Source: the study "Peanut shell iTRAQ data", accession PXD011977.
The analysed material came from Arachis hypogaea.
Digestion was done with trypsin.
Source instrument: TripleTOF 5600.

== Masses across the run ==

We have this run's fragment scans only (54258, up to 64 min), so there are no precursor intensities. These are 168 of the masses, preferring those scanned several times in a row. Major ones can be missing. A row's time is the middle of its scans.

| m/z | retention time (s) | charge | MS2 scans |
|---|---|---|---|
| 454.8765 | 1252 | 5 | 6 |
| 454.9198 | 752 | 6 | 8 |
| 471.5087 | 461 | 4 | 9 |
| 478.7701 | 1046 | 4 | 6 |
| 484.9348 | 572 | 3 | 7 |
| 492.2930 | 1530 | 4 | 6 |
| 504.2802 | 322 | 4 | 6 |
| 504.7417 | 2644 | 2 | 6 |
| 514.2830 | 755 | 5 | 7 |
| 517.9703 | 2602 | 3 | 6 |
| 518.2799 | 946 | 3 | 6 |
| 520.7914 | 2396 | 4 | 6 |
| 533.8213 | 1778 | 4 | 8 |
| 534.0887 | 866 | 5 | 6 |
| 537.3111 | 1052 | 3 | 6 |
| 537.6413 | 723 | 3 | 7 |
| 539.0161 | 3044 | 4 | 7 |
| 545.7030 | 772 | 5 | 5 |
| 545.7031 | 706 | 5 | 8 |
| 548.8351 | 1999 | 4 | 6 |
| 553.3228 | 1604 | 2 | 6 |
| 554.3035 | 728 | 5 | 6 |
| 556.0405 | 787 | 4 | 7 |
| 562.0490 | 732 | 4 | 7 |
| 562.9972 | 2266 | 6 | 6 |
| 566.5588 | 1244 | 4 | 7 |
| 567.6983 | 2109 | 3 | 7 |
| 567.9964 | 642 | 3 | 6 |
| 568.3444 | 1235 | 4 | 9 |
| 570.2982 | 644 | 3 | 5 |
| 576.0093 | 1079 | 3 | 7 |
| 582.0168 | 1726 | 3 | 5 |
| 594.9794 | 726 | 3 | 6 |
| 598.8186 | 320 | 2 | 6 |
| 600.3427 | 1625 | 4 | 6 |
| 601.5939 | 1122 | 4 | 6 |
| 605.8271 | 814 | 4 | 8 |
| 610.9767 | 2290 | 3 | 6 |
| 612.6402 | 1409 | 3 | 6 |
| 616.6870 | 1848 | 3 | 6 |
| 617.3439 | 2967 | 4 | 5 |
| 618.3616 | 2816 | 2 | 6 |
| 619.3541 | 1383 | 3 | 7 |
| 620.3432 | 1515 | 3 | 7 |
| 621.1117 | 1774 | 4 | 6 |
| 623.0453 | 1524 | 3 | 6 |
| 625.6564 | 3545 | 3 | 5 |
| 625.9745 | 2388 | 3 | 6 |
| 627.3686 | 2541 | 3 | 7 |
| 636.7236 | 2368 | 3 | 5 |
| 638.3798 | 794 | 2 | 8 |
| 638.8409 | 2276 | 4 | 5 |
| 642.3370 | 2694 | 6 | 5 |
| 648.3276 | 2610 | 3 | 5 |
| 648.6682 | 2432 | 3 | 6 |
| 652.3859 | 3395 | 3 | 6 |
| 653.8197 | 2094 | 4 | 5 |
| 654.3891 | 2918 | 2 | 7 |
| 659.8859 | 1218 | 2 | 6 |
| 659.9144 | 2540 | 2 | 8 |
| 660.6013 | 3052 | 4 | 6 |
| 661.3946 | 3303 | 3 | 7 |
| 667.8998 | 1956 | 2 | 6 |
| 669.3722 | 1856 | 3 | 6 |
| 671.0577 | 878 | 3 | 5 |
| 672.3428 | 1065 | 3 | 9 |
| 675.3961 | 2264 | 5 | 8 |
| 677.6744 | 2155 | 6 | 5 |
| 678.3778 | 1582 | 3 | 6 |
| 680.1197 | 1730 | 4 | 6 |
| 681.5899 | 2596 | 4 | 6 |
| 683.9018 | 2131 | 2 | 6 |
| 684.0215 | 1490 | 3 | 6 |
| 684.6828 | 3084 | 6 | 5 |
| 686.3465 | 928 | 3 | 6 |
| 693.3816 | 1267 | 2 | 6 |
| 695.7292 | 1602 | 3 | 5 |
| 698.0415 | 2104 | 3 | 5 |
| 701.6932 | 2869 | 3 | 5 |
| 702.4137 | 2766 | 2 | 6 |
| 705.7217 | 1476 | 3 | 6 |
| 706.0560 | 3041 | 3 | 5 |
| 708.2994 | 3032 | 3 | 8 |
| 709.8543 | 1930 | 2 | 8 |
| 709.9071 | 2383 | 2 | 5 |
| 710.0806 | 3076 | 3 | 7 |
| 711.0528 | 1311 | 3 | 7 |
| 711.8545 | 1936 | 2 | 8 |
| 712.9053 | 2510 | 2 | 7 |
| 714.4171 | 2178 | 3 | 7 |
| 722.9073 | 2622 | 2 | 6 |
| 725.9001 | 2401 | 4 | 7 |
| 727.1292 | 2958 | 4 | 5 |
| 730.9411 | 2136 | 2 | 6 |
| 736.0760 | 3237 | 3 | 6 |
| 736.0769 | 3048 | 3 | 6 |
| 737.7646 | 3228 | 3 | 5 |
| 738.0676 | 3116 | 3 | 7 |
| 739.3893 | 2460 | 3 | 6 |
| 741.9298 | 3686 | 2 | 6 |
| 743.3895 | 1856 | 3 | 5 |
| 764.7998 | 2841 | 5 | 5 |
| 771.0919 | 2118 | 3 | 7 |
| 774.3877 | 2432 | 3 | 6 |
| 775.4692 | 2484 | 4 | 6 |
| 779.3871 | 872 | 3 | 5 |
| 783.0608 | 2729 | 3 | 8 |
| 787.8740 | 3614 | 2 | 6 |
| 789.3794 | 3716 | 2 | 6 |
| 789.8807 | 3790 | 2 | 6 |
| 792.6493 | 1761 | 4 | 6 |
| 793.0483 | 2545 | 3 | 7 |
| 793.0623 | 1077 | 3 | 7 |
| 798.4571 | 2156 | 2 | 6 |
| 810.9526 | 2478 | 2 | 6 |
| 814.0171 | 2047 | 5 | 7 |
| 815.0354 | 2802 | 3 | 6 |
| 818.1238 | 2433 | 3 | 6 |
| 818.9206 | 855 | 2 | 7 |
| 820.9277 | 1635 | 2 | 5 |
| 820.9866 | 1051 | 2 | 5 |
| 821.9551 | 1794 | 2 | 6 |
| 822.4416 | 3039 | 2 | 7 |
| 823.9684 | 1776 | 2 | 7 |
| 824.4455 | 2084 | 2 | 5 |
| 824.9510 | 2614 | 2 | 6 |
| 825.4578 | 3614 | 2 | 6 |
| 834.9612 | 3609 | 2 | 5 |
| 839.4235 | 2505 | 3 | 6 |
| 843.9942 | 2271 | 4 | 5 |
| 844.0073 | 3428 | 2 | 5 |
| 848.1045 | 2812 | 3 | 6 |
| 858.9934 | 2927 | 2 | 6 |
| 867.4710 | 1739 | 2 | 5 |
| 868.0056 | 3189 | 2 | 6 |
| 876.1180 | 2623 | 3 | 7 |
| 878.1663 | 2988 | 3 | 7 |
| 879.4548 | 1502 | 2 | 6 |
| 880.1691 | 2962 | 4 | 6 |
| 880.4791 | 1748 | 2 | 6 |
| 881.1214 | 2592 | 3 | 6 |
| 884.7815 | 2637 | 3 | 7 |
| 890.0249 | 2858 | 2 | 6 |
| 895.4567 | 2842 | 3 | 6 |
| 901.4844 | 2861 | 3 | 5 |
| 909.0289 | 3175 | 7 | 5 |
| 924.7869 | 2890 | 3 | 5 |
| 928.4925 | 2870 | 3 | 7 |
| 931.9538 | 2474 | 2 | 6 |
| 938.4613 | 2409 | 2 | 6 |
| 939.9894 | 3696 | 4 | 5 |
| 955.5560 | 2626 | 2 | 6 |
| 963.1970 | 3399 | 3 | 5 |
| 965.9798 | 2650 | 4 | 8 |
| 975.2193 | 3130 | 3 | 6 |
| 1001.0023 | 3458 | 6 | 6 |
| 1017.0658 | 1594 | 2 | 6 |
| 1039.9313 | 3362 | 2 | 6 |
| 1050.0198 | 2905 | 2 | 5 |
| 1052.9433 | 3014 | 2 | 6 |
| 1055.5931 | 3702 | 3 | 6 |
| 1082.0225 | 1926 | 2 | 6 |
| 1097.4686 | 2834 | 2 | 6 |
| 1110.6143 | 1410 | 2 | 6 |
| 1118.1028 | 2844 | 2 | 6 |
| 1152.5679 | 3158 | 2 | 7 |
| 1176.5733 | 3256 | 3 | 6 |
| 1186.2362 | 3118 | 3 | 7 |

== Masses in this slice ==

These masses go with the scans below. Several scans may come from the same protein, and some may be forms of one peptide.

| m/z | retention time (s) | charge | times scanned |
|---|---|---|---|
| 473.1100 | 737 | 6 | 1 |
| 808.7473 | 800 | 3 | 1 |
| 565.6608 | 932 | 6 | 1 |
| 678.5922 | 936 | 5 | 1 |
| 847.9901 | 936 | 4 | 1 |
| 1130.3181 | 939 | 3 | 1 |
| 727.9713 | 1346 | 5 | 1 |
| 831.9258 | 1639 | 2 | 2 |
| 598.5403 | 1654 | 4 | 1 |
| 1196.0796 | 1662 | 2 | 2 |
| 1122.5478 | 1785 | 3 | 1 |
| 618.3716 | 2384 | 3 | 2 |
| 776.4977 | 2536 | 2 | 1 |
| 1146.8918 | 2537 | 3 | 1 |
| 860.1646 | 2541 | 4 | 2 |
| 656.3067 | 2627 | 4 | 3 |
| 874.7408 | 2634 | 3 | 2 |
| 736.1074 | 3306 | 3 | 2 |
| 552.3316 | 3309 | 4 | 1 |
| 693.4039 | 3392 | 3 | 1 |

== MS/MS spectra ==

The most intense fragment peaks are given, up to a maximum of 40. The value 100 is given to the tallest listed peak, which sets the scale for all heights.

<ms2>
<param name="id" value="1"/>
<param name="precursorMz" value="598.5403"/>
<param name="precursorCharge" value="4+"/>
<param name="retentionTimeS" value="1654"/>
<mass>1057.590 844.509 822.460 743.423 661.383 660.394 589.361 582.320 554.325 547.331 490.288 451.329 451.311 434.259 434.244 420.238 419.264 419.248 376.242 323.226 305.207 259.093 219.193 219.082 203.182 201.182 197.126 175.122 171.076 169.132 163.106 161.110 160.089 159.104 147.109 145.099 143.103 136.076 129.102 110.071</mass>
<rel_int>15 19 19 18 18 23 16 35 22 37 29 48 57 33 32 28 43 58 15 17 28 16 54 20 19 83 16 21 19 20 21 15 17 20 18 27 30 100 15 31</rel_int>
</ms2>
Matched peaks:
mz,ion
136.08,imm Y
175.12,y1
419.25,b1
554.33,a2
582.32,b2
Likeliest peptide: [+304.2054]-NYVDMDEYPVTTELQNR
ID confidence: low

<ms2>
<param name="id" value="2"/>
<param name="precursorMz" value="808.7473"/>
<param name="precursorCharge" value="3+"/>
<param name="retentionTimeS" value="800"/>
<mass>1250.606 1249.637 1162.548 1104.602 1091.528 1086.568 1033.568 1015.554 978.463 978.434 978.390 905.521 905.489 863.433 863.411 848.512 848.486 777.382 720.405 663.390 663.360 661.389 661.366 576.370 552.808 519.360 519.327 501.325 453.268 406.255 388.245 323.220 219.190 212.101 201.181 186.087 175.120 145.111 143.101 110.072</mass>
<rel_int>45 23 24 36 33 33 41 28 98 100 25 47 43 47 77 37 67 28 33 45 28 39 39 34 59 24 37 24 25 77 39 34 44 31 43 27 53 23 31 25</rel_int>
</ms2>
Matched peaks:
mz,ion
175.12,y1
186.09,internal GQ
406.26,b1
501.33,b2-H2O
576.37,b3
661.37,y6
663.39,b4
848.49,b6
863.41,y8
905.49,b7
978.46,y9
1015.55,b8-H2O
1033.57,b8
1086.57,b9-H2O
1091.53,y10
1104.60,b9
1162.55,y11
Likeliest peptide: [+304.2054]-TLGSGQGQAASALN[+0.9840]SDSSLQAR
ID confidence: high

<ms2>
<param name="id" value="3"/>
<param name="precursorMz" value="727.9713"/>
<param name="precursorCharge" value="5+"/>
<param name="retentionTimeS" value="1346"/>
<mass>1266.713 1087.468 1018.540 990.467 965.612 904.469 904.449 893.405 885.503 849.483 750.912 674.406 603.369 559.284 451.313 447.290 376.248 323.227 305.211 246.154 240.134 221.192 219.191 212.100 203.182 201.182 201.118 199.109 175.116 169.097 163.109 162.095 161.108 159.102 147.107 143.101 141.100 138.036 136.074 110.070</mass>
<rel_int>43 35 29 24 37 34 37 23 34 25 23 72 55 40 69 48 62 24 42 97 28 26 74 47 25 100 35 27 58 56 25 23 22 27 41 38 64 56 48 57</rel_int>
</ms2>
Matched peaks:
mz,ion
110.07,imm H
175.12,y1
240.13,internal AAP
246.15,y2
305.21,whole tag
559.28,y5
750.91,b8 2+
904.45,y8
965.61,b3
1266.71,b6
Likeliest peptide: [+304.2054]-K[+304.2054]LDEN[+0.9840]GFSAAPAAPTDGDNHLMLTPTDAR selected as M+1
ID confidence: medium
Lower-ranked matches: [+304.2054]-K[+304.2054]LDEN[+0.9840]GFSAAPAAPTDGDN[+0.9840]HLMLTPTDAR [very low]

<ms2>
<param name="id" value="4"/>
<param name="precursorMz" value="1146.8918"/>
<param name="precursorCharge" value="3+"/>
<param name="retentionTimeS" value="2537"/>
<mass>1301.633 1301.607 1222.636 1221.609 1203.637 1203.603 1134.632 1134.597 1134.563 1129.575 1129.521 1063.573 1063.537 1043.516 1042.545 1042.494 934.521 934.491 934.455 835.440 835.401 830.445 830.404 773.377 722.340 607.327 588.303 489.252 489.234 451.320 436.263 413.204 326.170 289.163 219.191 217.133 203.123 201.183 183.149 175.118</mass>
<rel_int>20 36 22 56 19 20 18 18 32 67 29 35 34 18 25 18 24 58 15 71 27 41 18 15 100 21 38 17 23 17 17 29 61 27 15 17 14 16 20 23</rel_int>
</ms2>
Matched peaks:
mz,ion
175.12,y1
289.16,y2
326.17,internal PLD
413.20,internal SPLD
489.23,y4
588.30,y5
607.33,b3
722.34,b4
773.38,y14 2+
830.45,y7
835.44,b5
934.49,b6
1063.54,b7
1134.56,b8
1203.60,b9-H2O
1221.61,b9
1301.61,y12
1301.63,b10-NH3
Likeliest peptide: [+304.2054]-MGNDLVEASPLDSSATPFGDSPDLEVAENR selected as M+1
ID confidence: fairly high

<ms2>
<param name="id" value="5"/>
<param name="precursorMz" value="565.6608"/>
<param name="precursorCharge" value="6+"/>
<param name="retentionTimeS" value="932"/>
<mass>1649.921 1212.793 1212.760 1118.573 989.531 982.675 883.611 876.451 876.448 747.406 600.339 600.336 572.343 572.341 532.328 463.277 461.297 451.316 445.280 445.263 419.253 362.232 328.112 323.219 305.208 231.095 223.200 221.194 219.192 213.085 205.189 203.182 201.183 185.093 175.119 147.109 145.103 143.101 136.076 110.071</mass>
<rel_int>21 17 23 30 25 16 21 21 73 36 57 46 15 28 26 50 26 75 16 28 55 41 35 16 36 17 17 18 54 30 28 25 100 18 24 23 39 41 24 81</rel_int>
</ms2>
Matched peaks:
mz,ion
110.07,imm H
328.11,internal PDD
362.23,b1
445.26,b2-H2O
451.32,y1
463.28,b2
572.34,a3
600.34,b3
747.41,b4
876.45,b5
883.61,y2
982.68,y3
989.53,b6
1118.57,b7
1212.79,y5
1649.92,b9
Likeliest peptide: [+304.2054]-GTHFEIEVK[+304.2054]PDDTVTEVK[+304.2054]K[+304.2054]
ID confidence: high

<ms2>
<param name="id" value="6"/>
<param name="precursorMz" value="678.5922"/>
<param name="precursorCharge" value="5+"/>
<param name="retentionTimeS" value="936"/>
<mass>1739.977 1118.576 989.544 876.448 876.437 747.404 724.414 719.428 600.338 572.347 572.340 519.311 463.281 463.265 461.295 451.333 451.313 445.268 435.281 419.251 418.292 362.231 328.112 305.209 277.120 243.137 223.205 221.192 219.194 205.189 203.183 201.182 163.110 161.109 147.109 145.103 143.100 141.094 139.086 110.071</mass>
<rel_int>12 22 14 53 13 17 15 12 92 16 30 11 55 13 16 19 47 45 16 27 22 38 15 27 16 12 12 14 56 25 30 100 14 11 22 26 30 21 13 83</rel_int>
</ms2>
The same neutral mass as scan 5, at another charge and at about the same time. The peaks in common include scan 5's b1, b2, b3, b4, b5, b6, b7 and y1.
Matched peaks:
mz,ion
110.07,imm H
277.12,internal FE
328.11,internal PDD
362.23,b1
435.28,a2
445.27,b2-H2O
451.31,y1
463.28,b2
572.35,a3
600.34,b3
747.40,b4
876.45,b5
989.54,b6
1118.58,b7
1739.98,y10
Likeliest peptide: [+304.2054]-GTHFEIEVK[+304.2054]PDDTVTEVK[+304.2054]K[+304.2054]
ID confidence: high

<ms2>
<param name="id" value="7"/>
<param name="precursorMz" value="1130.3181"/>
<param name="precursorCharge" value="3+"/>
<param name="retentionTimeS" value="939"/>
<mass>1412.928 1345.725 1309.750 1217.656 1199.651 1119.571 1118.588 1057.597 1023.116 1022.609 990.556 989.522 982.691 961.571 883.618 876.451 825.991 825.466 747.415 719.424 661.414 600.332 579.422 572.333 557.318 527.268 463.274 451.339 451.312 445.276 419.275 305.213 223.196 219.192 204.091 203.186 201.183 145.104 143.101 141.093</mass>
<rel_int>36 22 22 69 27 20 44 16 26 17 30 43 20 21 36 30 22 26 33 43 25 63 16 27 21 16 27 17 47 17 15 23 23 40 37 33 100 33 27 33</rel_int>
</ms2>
Same neutral mass as scan 6, in a different charge state and at about the same time. Recurring here: that scan's b2, b3, b4, b5, b6, b7 and y1.
Matched peaks:
mz,ion
305.21,whole tag
445.28,b2-H2O
451.31,y1
463.27,b2
600.33,b3
661.41,internal EVK[+304.2054]
747.42,b4
825.47,b9 2+
876.45,b5
883.62,y2
982.69,y3
989.52,b6
1118.59,b7
1199.65,b8-H2O
1217.66,b8
Likeliest peptide: [+304.2054]-GTHFEIEVK[+304.2054]PDDTVTEVK[+304.2054]K[+304.2054]
ID confidence: high

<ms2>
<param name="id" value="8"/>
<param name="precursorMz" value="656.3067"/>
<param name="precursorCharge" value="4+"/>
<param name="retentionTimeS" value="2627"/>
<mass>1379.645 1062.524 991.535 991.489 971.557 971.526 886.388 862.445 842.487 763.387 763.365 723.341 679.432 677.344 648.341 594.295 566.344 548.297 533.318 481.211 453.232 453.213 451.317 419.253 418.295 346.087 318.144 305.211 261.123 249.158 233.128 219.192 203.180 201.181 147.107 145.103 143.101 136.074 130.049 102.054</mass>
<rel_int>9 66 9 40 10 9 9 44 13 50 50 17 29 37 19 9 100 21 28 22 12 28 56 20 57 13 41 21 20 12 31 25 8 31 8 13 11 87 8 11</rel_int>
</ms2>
Matched peaks:
mz,ion
102.05,imm E
130.05,y1-NH3
136.07,imm Y
305.21,whole tag
419.25,b1
548.30,b2
677.34,b3
Likeliest peptide: [+304.2054]-NEELAANYLLDHMHEFDEQ
ID confidence: low

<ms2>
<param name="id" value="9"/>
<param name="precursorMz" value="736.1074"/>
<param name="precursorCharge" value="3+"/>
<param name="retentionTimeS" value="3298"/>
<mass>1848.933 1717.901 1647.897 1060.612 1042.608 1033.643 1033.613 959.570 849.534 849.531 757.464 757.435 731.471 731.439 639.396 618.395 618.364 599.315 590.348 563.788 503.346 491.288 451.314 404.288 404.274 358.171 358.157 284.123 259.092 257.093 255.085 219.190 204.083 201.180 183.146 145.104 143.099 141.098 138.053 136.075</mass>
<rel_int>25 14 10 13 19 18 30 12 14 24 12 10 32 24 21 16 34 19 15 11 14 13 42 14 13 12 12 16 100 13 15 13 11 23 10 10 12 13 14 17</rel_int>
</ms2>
Matched peaks:
mz,ion
404.27,b1
451.31,y1
503.35,b2
618.36,b3
639.40,y3
731.47,b4
849.53,y5
959.57,b6
1033.61,y7
1042.61,b7-H2O
1060.61,b7
Likeliest peptide: [+304.2054]-VVDLLDTLPSPLSTK[+304.2054]
ID confidence: high

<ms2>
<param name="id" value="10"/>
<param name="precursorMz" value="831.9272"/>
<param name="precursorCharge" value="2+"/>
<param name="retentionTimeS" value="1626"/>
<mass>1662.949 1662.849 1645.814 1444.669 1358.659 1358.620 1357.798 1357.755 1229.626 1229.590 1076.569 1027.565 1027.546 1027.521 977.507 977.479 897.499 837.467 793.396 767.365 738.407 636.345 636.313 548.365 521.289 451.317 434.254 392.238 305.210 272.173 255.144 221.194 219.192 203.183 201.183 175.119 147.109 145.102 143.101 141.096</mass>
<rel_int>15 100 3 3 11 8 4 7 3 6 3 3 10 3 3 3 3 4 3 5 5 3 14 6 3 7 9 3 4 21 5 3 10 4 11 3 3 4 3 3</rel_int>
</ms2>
Matched peaks:
mz,ion
175.12,y1
255.14,y2-NH3
272.17,y2
434.25,b1
521.29,b2
636.31,b3
767.37,b4
977.48,b6
1027.55,y8
1076.57,b7
1229.59,y10
1662.85,precursor
Likeliest peptide: [+304.2054]-ESDMPIVWEPR
ID confidence: high

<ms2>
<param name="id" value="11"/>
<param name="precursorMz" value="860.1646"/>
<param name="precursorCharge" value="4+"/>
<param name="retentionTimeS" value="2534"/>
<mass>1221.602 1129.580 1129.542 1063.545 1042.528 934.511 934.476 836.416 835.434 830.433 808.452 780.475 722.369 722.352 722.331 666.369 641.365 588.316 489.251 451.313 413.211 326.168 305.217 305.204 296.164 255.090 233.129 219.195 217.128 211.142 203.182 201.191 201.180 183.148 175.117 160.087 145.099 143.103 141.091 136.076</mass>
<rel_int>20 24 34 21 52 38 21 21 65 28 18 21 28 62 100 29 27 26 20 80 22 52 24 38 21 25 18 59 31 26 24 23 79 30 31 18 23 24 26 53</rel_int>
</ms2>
Matched peaks:
mz,ion
175.12,y1
489.25,y4
588.32,y5
722.35,b4
830.43,y7
835.43,b5
934.51,b6
1042.53,y9
1063.55,b7
1129.54,y10
1221.60,b9
Likeliest peptide: [+304.2054]-MGNDLVEASPLDSSATPFGDSPDLEVAENR
ID confidence: fairly high

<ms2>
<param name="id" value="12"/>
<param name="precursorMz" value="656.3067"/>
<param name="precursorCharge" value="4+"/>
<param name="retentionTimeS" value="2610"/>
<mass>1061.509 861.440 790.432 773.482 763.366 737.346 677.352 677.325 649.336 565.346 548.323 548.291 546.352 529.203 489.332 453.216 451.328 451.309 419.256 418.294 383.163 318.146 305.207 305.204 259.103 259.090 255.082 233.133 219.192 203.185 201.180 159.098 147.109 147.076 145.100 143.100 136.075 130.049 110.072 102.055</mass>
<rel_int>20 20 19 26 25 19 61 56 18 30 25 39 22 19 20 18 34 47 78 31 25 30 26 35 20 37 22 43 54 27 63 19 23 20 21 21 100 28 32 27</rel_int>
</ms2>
Matched peaks:
mz,ion
102.06,imm E
110.07,imm H
130.05,y1-NH3
136.08,imm Y
147.08,y1
259.09,y2-NH3
419.26,b1
529.20,internal HEFD
548.29,b2
649.34,a3
677.35,b3
790.43,b4
Likeliest peptide: [+304.2054]-NEELAANYLLDHMHEFDEQ
ID confidence: fairly high

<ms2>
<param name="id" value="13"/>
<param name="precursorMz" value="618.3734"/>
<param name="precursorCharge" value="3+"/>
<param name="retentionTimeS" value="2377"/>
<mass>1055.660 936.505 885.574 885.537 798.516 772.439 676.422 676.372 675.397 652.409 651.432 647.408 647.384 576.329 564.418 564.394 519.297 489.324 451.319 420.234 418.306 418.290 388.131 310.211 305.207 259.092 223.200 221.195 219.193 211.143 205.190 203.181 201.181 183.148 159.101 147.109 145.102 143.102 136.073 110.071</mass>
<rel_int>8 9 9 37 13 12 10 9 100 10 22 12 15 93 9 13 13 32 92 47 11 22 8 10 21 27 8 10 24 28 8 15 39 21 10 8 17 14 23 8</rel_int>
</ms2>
Matched peaks:
mz,ion
183.15,internal PL-CO
211.14,internal PL
310.21,internal VPL
420.23,b1
451.32,y1
564.39,y2
576.33,b3
651.43,y3
675.40,b4
772.44,b5
798.52,y4
885.54,b6
1055.66,b8
Likeliest peptide: [+304.2054]-DVGVPLVAFSLK[+304.2054]
ID confidence: fairly high

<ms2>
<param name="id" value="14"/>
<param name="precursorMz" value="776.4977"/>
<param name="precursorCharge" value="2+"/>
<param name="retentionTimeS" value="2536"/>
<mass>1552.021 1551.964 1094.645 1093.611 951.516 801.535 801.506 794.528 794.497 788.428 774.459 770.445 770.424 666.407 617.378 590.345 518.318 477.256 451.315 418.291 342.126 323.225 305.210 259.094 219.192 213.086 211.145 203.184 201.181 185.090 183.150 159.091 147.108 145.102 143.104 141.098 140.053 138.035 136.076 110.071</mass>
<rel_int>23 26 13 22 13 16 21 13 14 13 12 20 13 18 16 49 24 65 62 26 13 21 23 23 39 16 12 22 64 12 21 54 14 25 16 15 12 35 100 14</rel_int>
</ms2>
Matched peaks:
mz,ion
305.21,whole tag
418.29,b1
451.32,y1
774.46,b4
Likeliest peptide: [+304.2054]-LLNELLTK[+304.2054]
ID confidence: fairly high

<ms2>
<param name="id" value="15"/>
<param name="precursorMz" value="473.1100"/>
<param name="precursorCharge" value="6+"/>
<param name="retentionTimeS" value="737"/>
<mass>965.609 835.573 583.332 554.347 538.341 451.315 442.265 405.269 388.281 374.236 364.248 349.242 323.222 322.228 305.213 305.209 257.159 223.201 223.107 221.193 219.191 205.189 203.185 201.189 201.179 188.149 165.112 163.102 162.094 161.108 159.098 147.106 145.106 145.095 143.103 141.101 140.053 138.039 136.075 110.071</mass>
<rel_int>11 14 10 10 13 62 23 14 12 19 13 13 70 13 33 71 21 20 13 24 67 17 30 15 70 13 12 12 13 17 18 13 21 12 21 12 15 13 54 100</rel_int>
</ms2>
Matched peaks: none
Likeliest peptide: no peptide assigned

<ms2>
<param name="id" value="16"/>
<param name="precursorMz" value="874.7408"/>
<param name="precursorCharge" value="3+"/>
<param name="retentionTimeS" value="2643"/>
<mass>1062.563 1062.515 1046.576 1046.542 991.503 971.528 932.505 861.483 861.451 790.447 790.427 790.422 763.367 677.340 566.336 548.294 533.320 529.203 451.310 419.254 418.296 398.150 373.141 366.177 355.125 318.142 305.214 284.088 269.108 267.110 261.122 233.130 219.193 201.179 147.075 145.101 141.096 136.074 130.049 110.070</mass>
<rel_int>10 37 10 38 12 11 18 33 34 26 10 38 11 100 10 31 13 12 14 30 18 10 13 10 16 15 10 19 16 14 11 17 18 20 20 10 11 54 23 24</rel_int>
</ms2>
Same neutral mass as scan 12, at another charge. Recurring here: that scan's b1, b2, b3, b4 and y1.
Matched peaks:
mz,ion
110.07,imm H
130.05,y1-NH3
136.07,imm Y
147.08,y1
267.11,internal HE
269.11,internal HM
305.21,whole tag
366.18,internal LDH
373.14,y3-H2O
398.15,internal MHE
419.25,b1
529.20,internal HEFD
548.29,b2
677.34,b3
790.43,b4
861.45,b5
932.51,b6
1046.54,b7
Likeliest peptide: [+304.2054]-NEELAANYLLDHMHEFDEQ
ID confidence: fairly high

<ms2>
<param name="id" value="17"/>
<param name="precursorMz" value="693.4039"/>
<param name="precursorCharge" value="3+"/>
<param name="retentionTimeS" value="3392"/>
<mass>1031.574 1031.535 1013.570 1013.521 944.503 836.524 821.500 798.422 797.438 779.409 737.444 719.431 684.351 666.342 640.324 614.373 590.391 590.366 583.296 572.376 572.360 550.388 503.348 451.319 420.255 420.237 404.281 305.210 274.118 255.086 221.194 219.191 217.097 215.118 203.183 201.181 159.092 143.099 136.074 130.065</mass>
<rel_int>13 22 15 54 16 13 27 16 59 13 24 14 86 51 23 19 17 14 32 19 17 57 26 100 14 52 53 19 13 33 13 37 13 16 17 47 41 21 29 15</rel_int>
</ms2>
Matched peaks:
mz,ion
136.07,imm Y
305.21,whole tag
420.24,b1
451.32,y1
550.39,y2
583.30,b2
666.34,b3-H2O
684.35,b3
779.41,b4-H2O
797.44,b4
821.50,y5
944.50,b5
1013.52,b6-H2O
1031.54,b6
Likeliest peptide: [+304.2054]-DYTIFSLIDGVVK[+304.2054]
ID confidence: high

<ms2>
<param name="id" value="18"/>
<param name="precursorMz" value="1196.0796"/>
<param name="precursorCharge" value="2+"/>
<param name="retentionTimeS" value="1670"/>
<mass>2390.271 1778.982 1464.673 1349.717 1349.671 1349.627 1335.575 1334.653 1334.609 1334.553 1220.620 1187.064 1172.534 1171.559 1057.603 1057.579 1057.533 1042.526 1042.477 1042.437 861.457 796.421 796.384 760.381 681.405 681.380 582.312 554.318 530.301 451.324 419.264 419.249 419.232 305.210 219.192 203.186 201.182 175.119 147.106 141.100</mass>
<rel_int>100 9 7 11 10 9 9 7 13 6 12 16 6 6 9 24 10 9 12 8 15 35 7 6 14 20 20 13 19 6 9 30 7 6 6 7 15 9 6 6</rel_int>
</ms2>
Matched peaks:
mz,ion
175.12,y1
305.21,whole tag
419.25,b1
530.30,y4
554.32,a2
582.31,b2
681.38,b3
760.38,y6
796.42,b4
861.46,y7
1042.48,b6
1057.58,y9
1187.06,precursor-H2O 2+
1220.62,y10
1334.61,b8
1349.67,y11
1464.67,y12
Likeliest peptide: [+304.2054]-NYVDMDEYPVTTELQNR
ID confidence: high

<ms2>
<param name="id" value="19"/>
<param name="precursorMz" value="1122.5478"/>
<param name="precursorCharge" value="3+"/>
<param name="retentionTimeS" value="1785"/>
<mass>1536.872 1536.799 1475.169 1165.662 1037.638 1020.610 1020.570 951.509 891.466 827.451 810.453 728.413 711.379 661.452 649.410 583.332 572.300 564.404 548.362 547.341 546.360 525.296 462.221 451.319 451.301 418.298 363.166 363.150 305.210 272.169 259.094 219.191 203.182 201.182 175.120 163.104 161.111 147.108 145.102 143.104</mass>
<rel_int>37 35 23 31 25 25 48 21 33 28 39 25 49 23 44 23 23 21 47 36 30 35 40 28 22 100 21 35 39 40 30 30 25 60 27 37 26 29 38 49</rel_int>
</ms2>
Matched peaks:
mz,ion
175.12,y1
272.17,y2
363.17,internal SFQ
418.30,b1
525.30,y4-NH3
546.36,b2
583.33,y9 2+
711.38,y5-NH3
810.45,y6-NH3
827.45,y6
951.51,b7
1020.57,y8-NH3
1165.66,y9
1536.80,y12
Likeliest peptide: [+304.2054]-LQSGSSSFQDEDEDIEEQPLVWNRPR
ID confidence: low
Lower-ranked matches: [+304.2054]-LQSGSSSFQDEDEDLEEQPLVWNRPR [low]

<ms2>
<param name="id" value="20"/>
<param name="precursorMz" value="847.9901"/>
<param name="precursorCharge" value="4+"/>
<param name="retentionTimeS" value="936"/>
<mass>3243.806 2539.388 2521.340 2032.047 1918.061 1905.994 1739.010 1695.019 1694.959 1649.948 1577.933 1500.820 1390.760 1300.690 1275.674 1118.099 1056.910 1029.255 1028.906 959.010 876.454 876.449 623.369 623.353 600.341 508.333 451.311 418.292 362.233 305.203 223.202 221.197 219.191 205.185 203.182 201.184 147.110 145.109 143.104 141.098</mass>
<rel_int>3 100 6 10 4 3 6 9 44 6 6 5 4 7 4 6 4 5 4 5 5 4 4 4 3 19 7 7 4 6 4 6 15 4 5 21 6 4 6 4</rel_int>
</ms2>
The same neutral mass as scan 7, in a different charge state and at about the same time. The peaks in common include that scan's b3, b5 and y1.
Matched peaks:
mz,ion
362.23,b1
451.31,y1
600.34,b3
876.45,b5
1649.95,b9
Likeliest peptide: [+304.2054]-GTHFEIEVK[+304.2054]PDDTVTEVK[+304.2054]K[+304.2054]
ID confidence: fairly high

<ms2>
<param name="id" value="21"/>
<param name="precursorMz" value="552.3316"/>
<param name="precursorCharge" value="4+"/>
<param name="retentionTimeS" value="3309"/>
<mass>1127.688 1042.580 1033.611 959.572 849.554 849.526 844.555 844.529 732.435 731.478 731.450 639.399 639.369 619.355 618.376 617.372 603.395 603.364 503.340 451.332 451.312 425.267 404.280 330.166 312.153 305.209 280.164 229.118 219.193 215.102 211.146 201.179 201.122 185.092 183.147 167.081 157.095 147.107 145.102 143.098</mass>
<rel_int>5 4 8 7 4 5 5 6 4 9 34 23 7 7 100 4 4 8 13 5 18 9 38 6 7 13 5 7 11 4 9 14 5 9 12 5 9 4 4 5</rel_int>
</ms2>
The same neutral mass as scan 9, in a different charge state and at about the same time. Recurring here: that scan's b1, b2, b3, b6, y1, y3, y5 and y7.
Matched peaks:
mz,ion
157.10,internal PS-CO
167.08,internal PS-H2O
185.09,internal PS
201.12,internal LS
215.10,internal VD
229.12,internal DL
305.21,whole tag
312.15,internal LDT-H2O
330.17,internal LDT
404.28,b1
425.27,y5 2+
451.31,y1
503.34,b2
618.38,b3
639.40,y3
731.45,b4
844.56,b5
849.53,y5
959.57,b6
1033.61,y7
1042.58,b7-H2O
Likeliest peptide: [+304.2054]-VVDLLDTLPSPLSTK[+304.2054]
ID confidence: high

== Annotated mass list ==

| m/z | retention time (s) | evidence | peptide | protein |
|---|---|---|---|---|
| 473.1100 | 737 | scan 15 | unassigned | - |
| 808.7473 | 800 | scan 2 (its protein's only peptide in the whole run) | [+304.2054]-TLGSGQGQAASALN[+0.9840]SDSSLQAR | RING-type E3 ubiquitin transferase (A0A445CM38) (rests on one peptide) |
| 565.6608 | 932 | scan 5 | [+304.2054]-GTHFEIEVK[+304.2054]PDDTVTEVK[+304.2054]K[+304.2054] | Ubiquitin receptor RAD23 (A0A445BEN5) |
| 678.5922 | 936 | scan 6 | [+304.2054]-GTHFEIEVK[+304.2054]PDDTVTEVK[+304.2054]K[+304.2054] | Ubiquitin receptor RAD23 (A0A445BEN5) |
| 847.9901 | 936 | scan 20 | [+304.2054]-GTHFEIEVK[+304.2054]PDDTVTEVK[+304.2054]K[+304.2054] | Ubiquitin receptor RAD23 (A0A445BEN5) |
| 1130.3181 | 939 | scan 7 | [+304.2054]-GTHFEIEVK[+304.2054]PDDTVTEVK[+304.2054]K[+304.2054] | Ubiquitin receptor RAD23 (A0A445BEN5) |
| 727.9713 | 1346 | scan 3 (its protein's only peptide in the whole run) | [+304.2054]-K[+304.2054]LDEN[+0.9840]GFSAAPAAPTDGDNHLMLTPTDAR selected as M+1 (uncertain) | RRM domain-containing protein (A0A445DYM4) (rests on one peptide) |
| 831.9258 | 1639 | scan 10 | [+304.2054]-ESDMPIVWEPR | RCC1-like domain-containing protein (A0A444Z9K4) |
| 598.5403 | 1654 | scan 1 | [+304.2054]-NYVDMDEYPVTTELQNR (uncertain) | Glutamate decarboxylase (A0A444Z1P6), if the peptide is right |
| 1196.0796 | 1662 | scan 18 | [+304.2054]-NYVDMDEYPVTTELQNR | Glutamate decarboxylase (A0A444Z1P6) |
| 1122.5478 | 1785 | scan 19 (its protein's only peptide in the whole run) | [+304.2054]-LQSGSSSFQDEDEDIEEQPLVWNRPR (I or L uncertain) | UBX domain-containing protein (A0A444Z952) (rests on one peptide) |
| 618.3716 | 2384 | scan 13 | [+304.2054]-DVGVPLVAFSLK[+304.2054] | Glutamate decarboxylase (A0A444Z1P6) |
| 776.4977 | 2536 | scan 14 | [+304.2054]-LLNELLTK[+304.2054] | Glutamate decarboxylase (A0A444Z1P6) |
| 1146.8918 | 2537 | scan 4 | [+304.2054]-MGNDLVEASPLDSSATPFGDSPDLEVAENR selected as M+1 | RCC1-like domain-containing protein (A0A444Z9K4) |
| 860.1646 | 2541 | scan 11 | [+304.2054]-MGNDLVEASPLDSSATPFGDSPDLEVAENR | RCC1-like domain-containing protein (A0A444Z9K4) |
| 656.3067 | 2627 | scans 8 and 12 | [+304.2054]-NEELAANYLLDHMHEFDEQ | Ubiquitin receptor RAD23 (A0A445BEN5) |
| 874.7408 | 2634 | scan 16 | [+304.2054]-NEELAANYLLDHMHEFDEQ | Ubiquitin receptor RAD23 (A0A445BEN5) |
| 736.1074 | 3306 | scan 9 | [+304.2054]-VVDLLDTLPSPLSTK[+304.2054] | Glutamate decarboxylase (A0A444Z1P6) |
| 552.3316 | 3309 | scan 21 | [+304.2054]-VVDLLDTLPSPLSTK[+304.2054] | Glutamate decarboxylase (A0A444Z1P6) |
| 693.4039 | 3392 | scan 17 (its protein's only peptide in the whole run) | [+304.2054]-DYTIFSLIDGVVK[+304.2054] | Large ribosomal subunit protein bL27c (A0A444XBQ1) (rests on one peptide) |

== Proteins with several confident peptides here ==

- Scans 4, 10 and 11: 2 peptides of RCC1-like domain-containing protein (Ahy_B05g079331, A0A444Z9K4). These scans cover residues 209-238 and 246-256 of its 441 residues.
- Scans 5, 6, 7, 12, 16 and 20: 2 peptides of Ubiquitin receptor RAD23 (Ahy_A09g042019, A0A445BEN5). These scans cover residues 10-28 and 399-417 of its 417 residues. Scan 8 may belong here too.
- Scans 9, 13, 14, 18 and 21: 4 peptides of Glutamate decarboxylase (Ahy_B05g075661, A0A444Z1P6). These scans cover residues 86-102, 226-233, 374-385 and 444-458 of its 501 residues. Scan 1 may belong here too.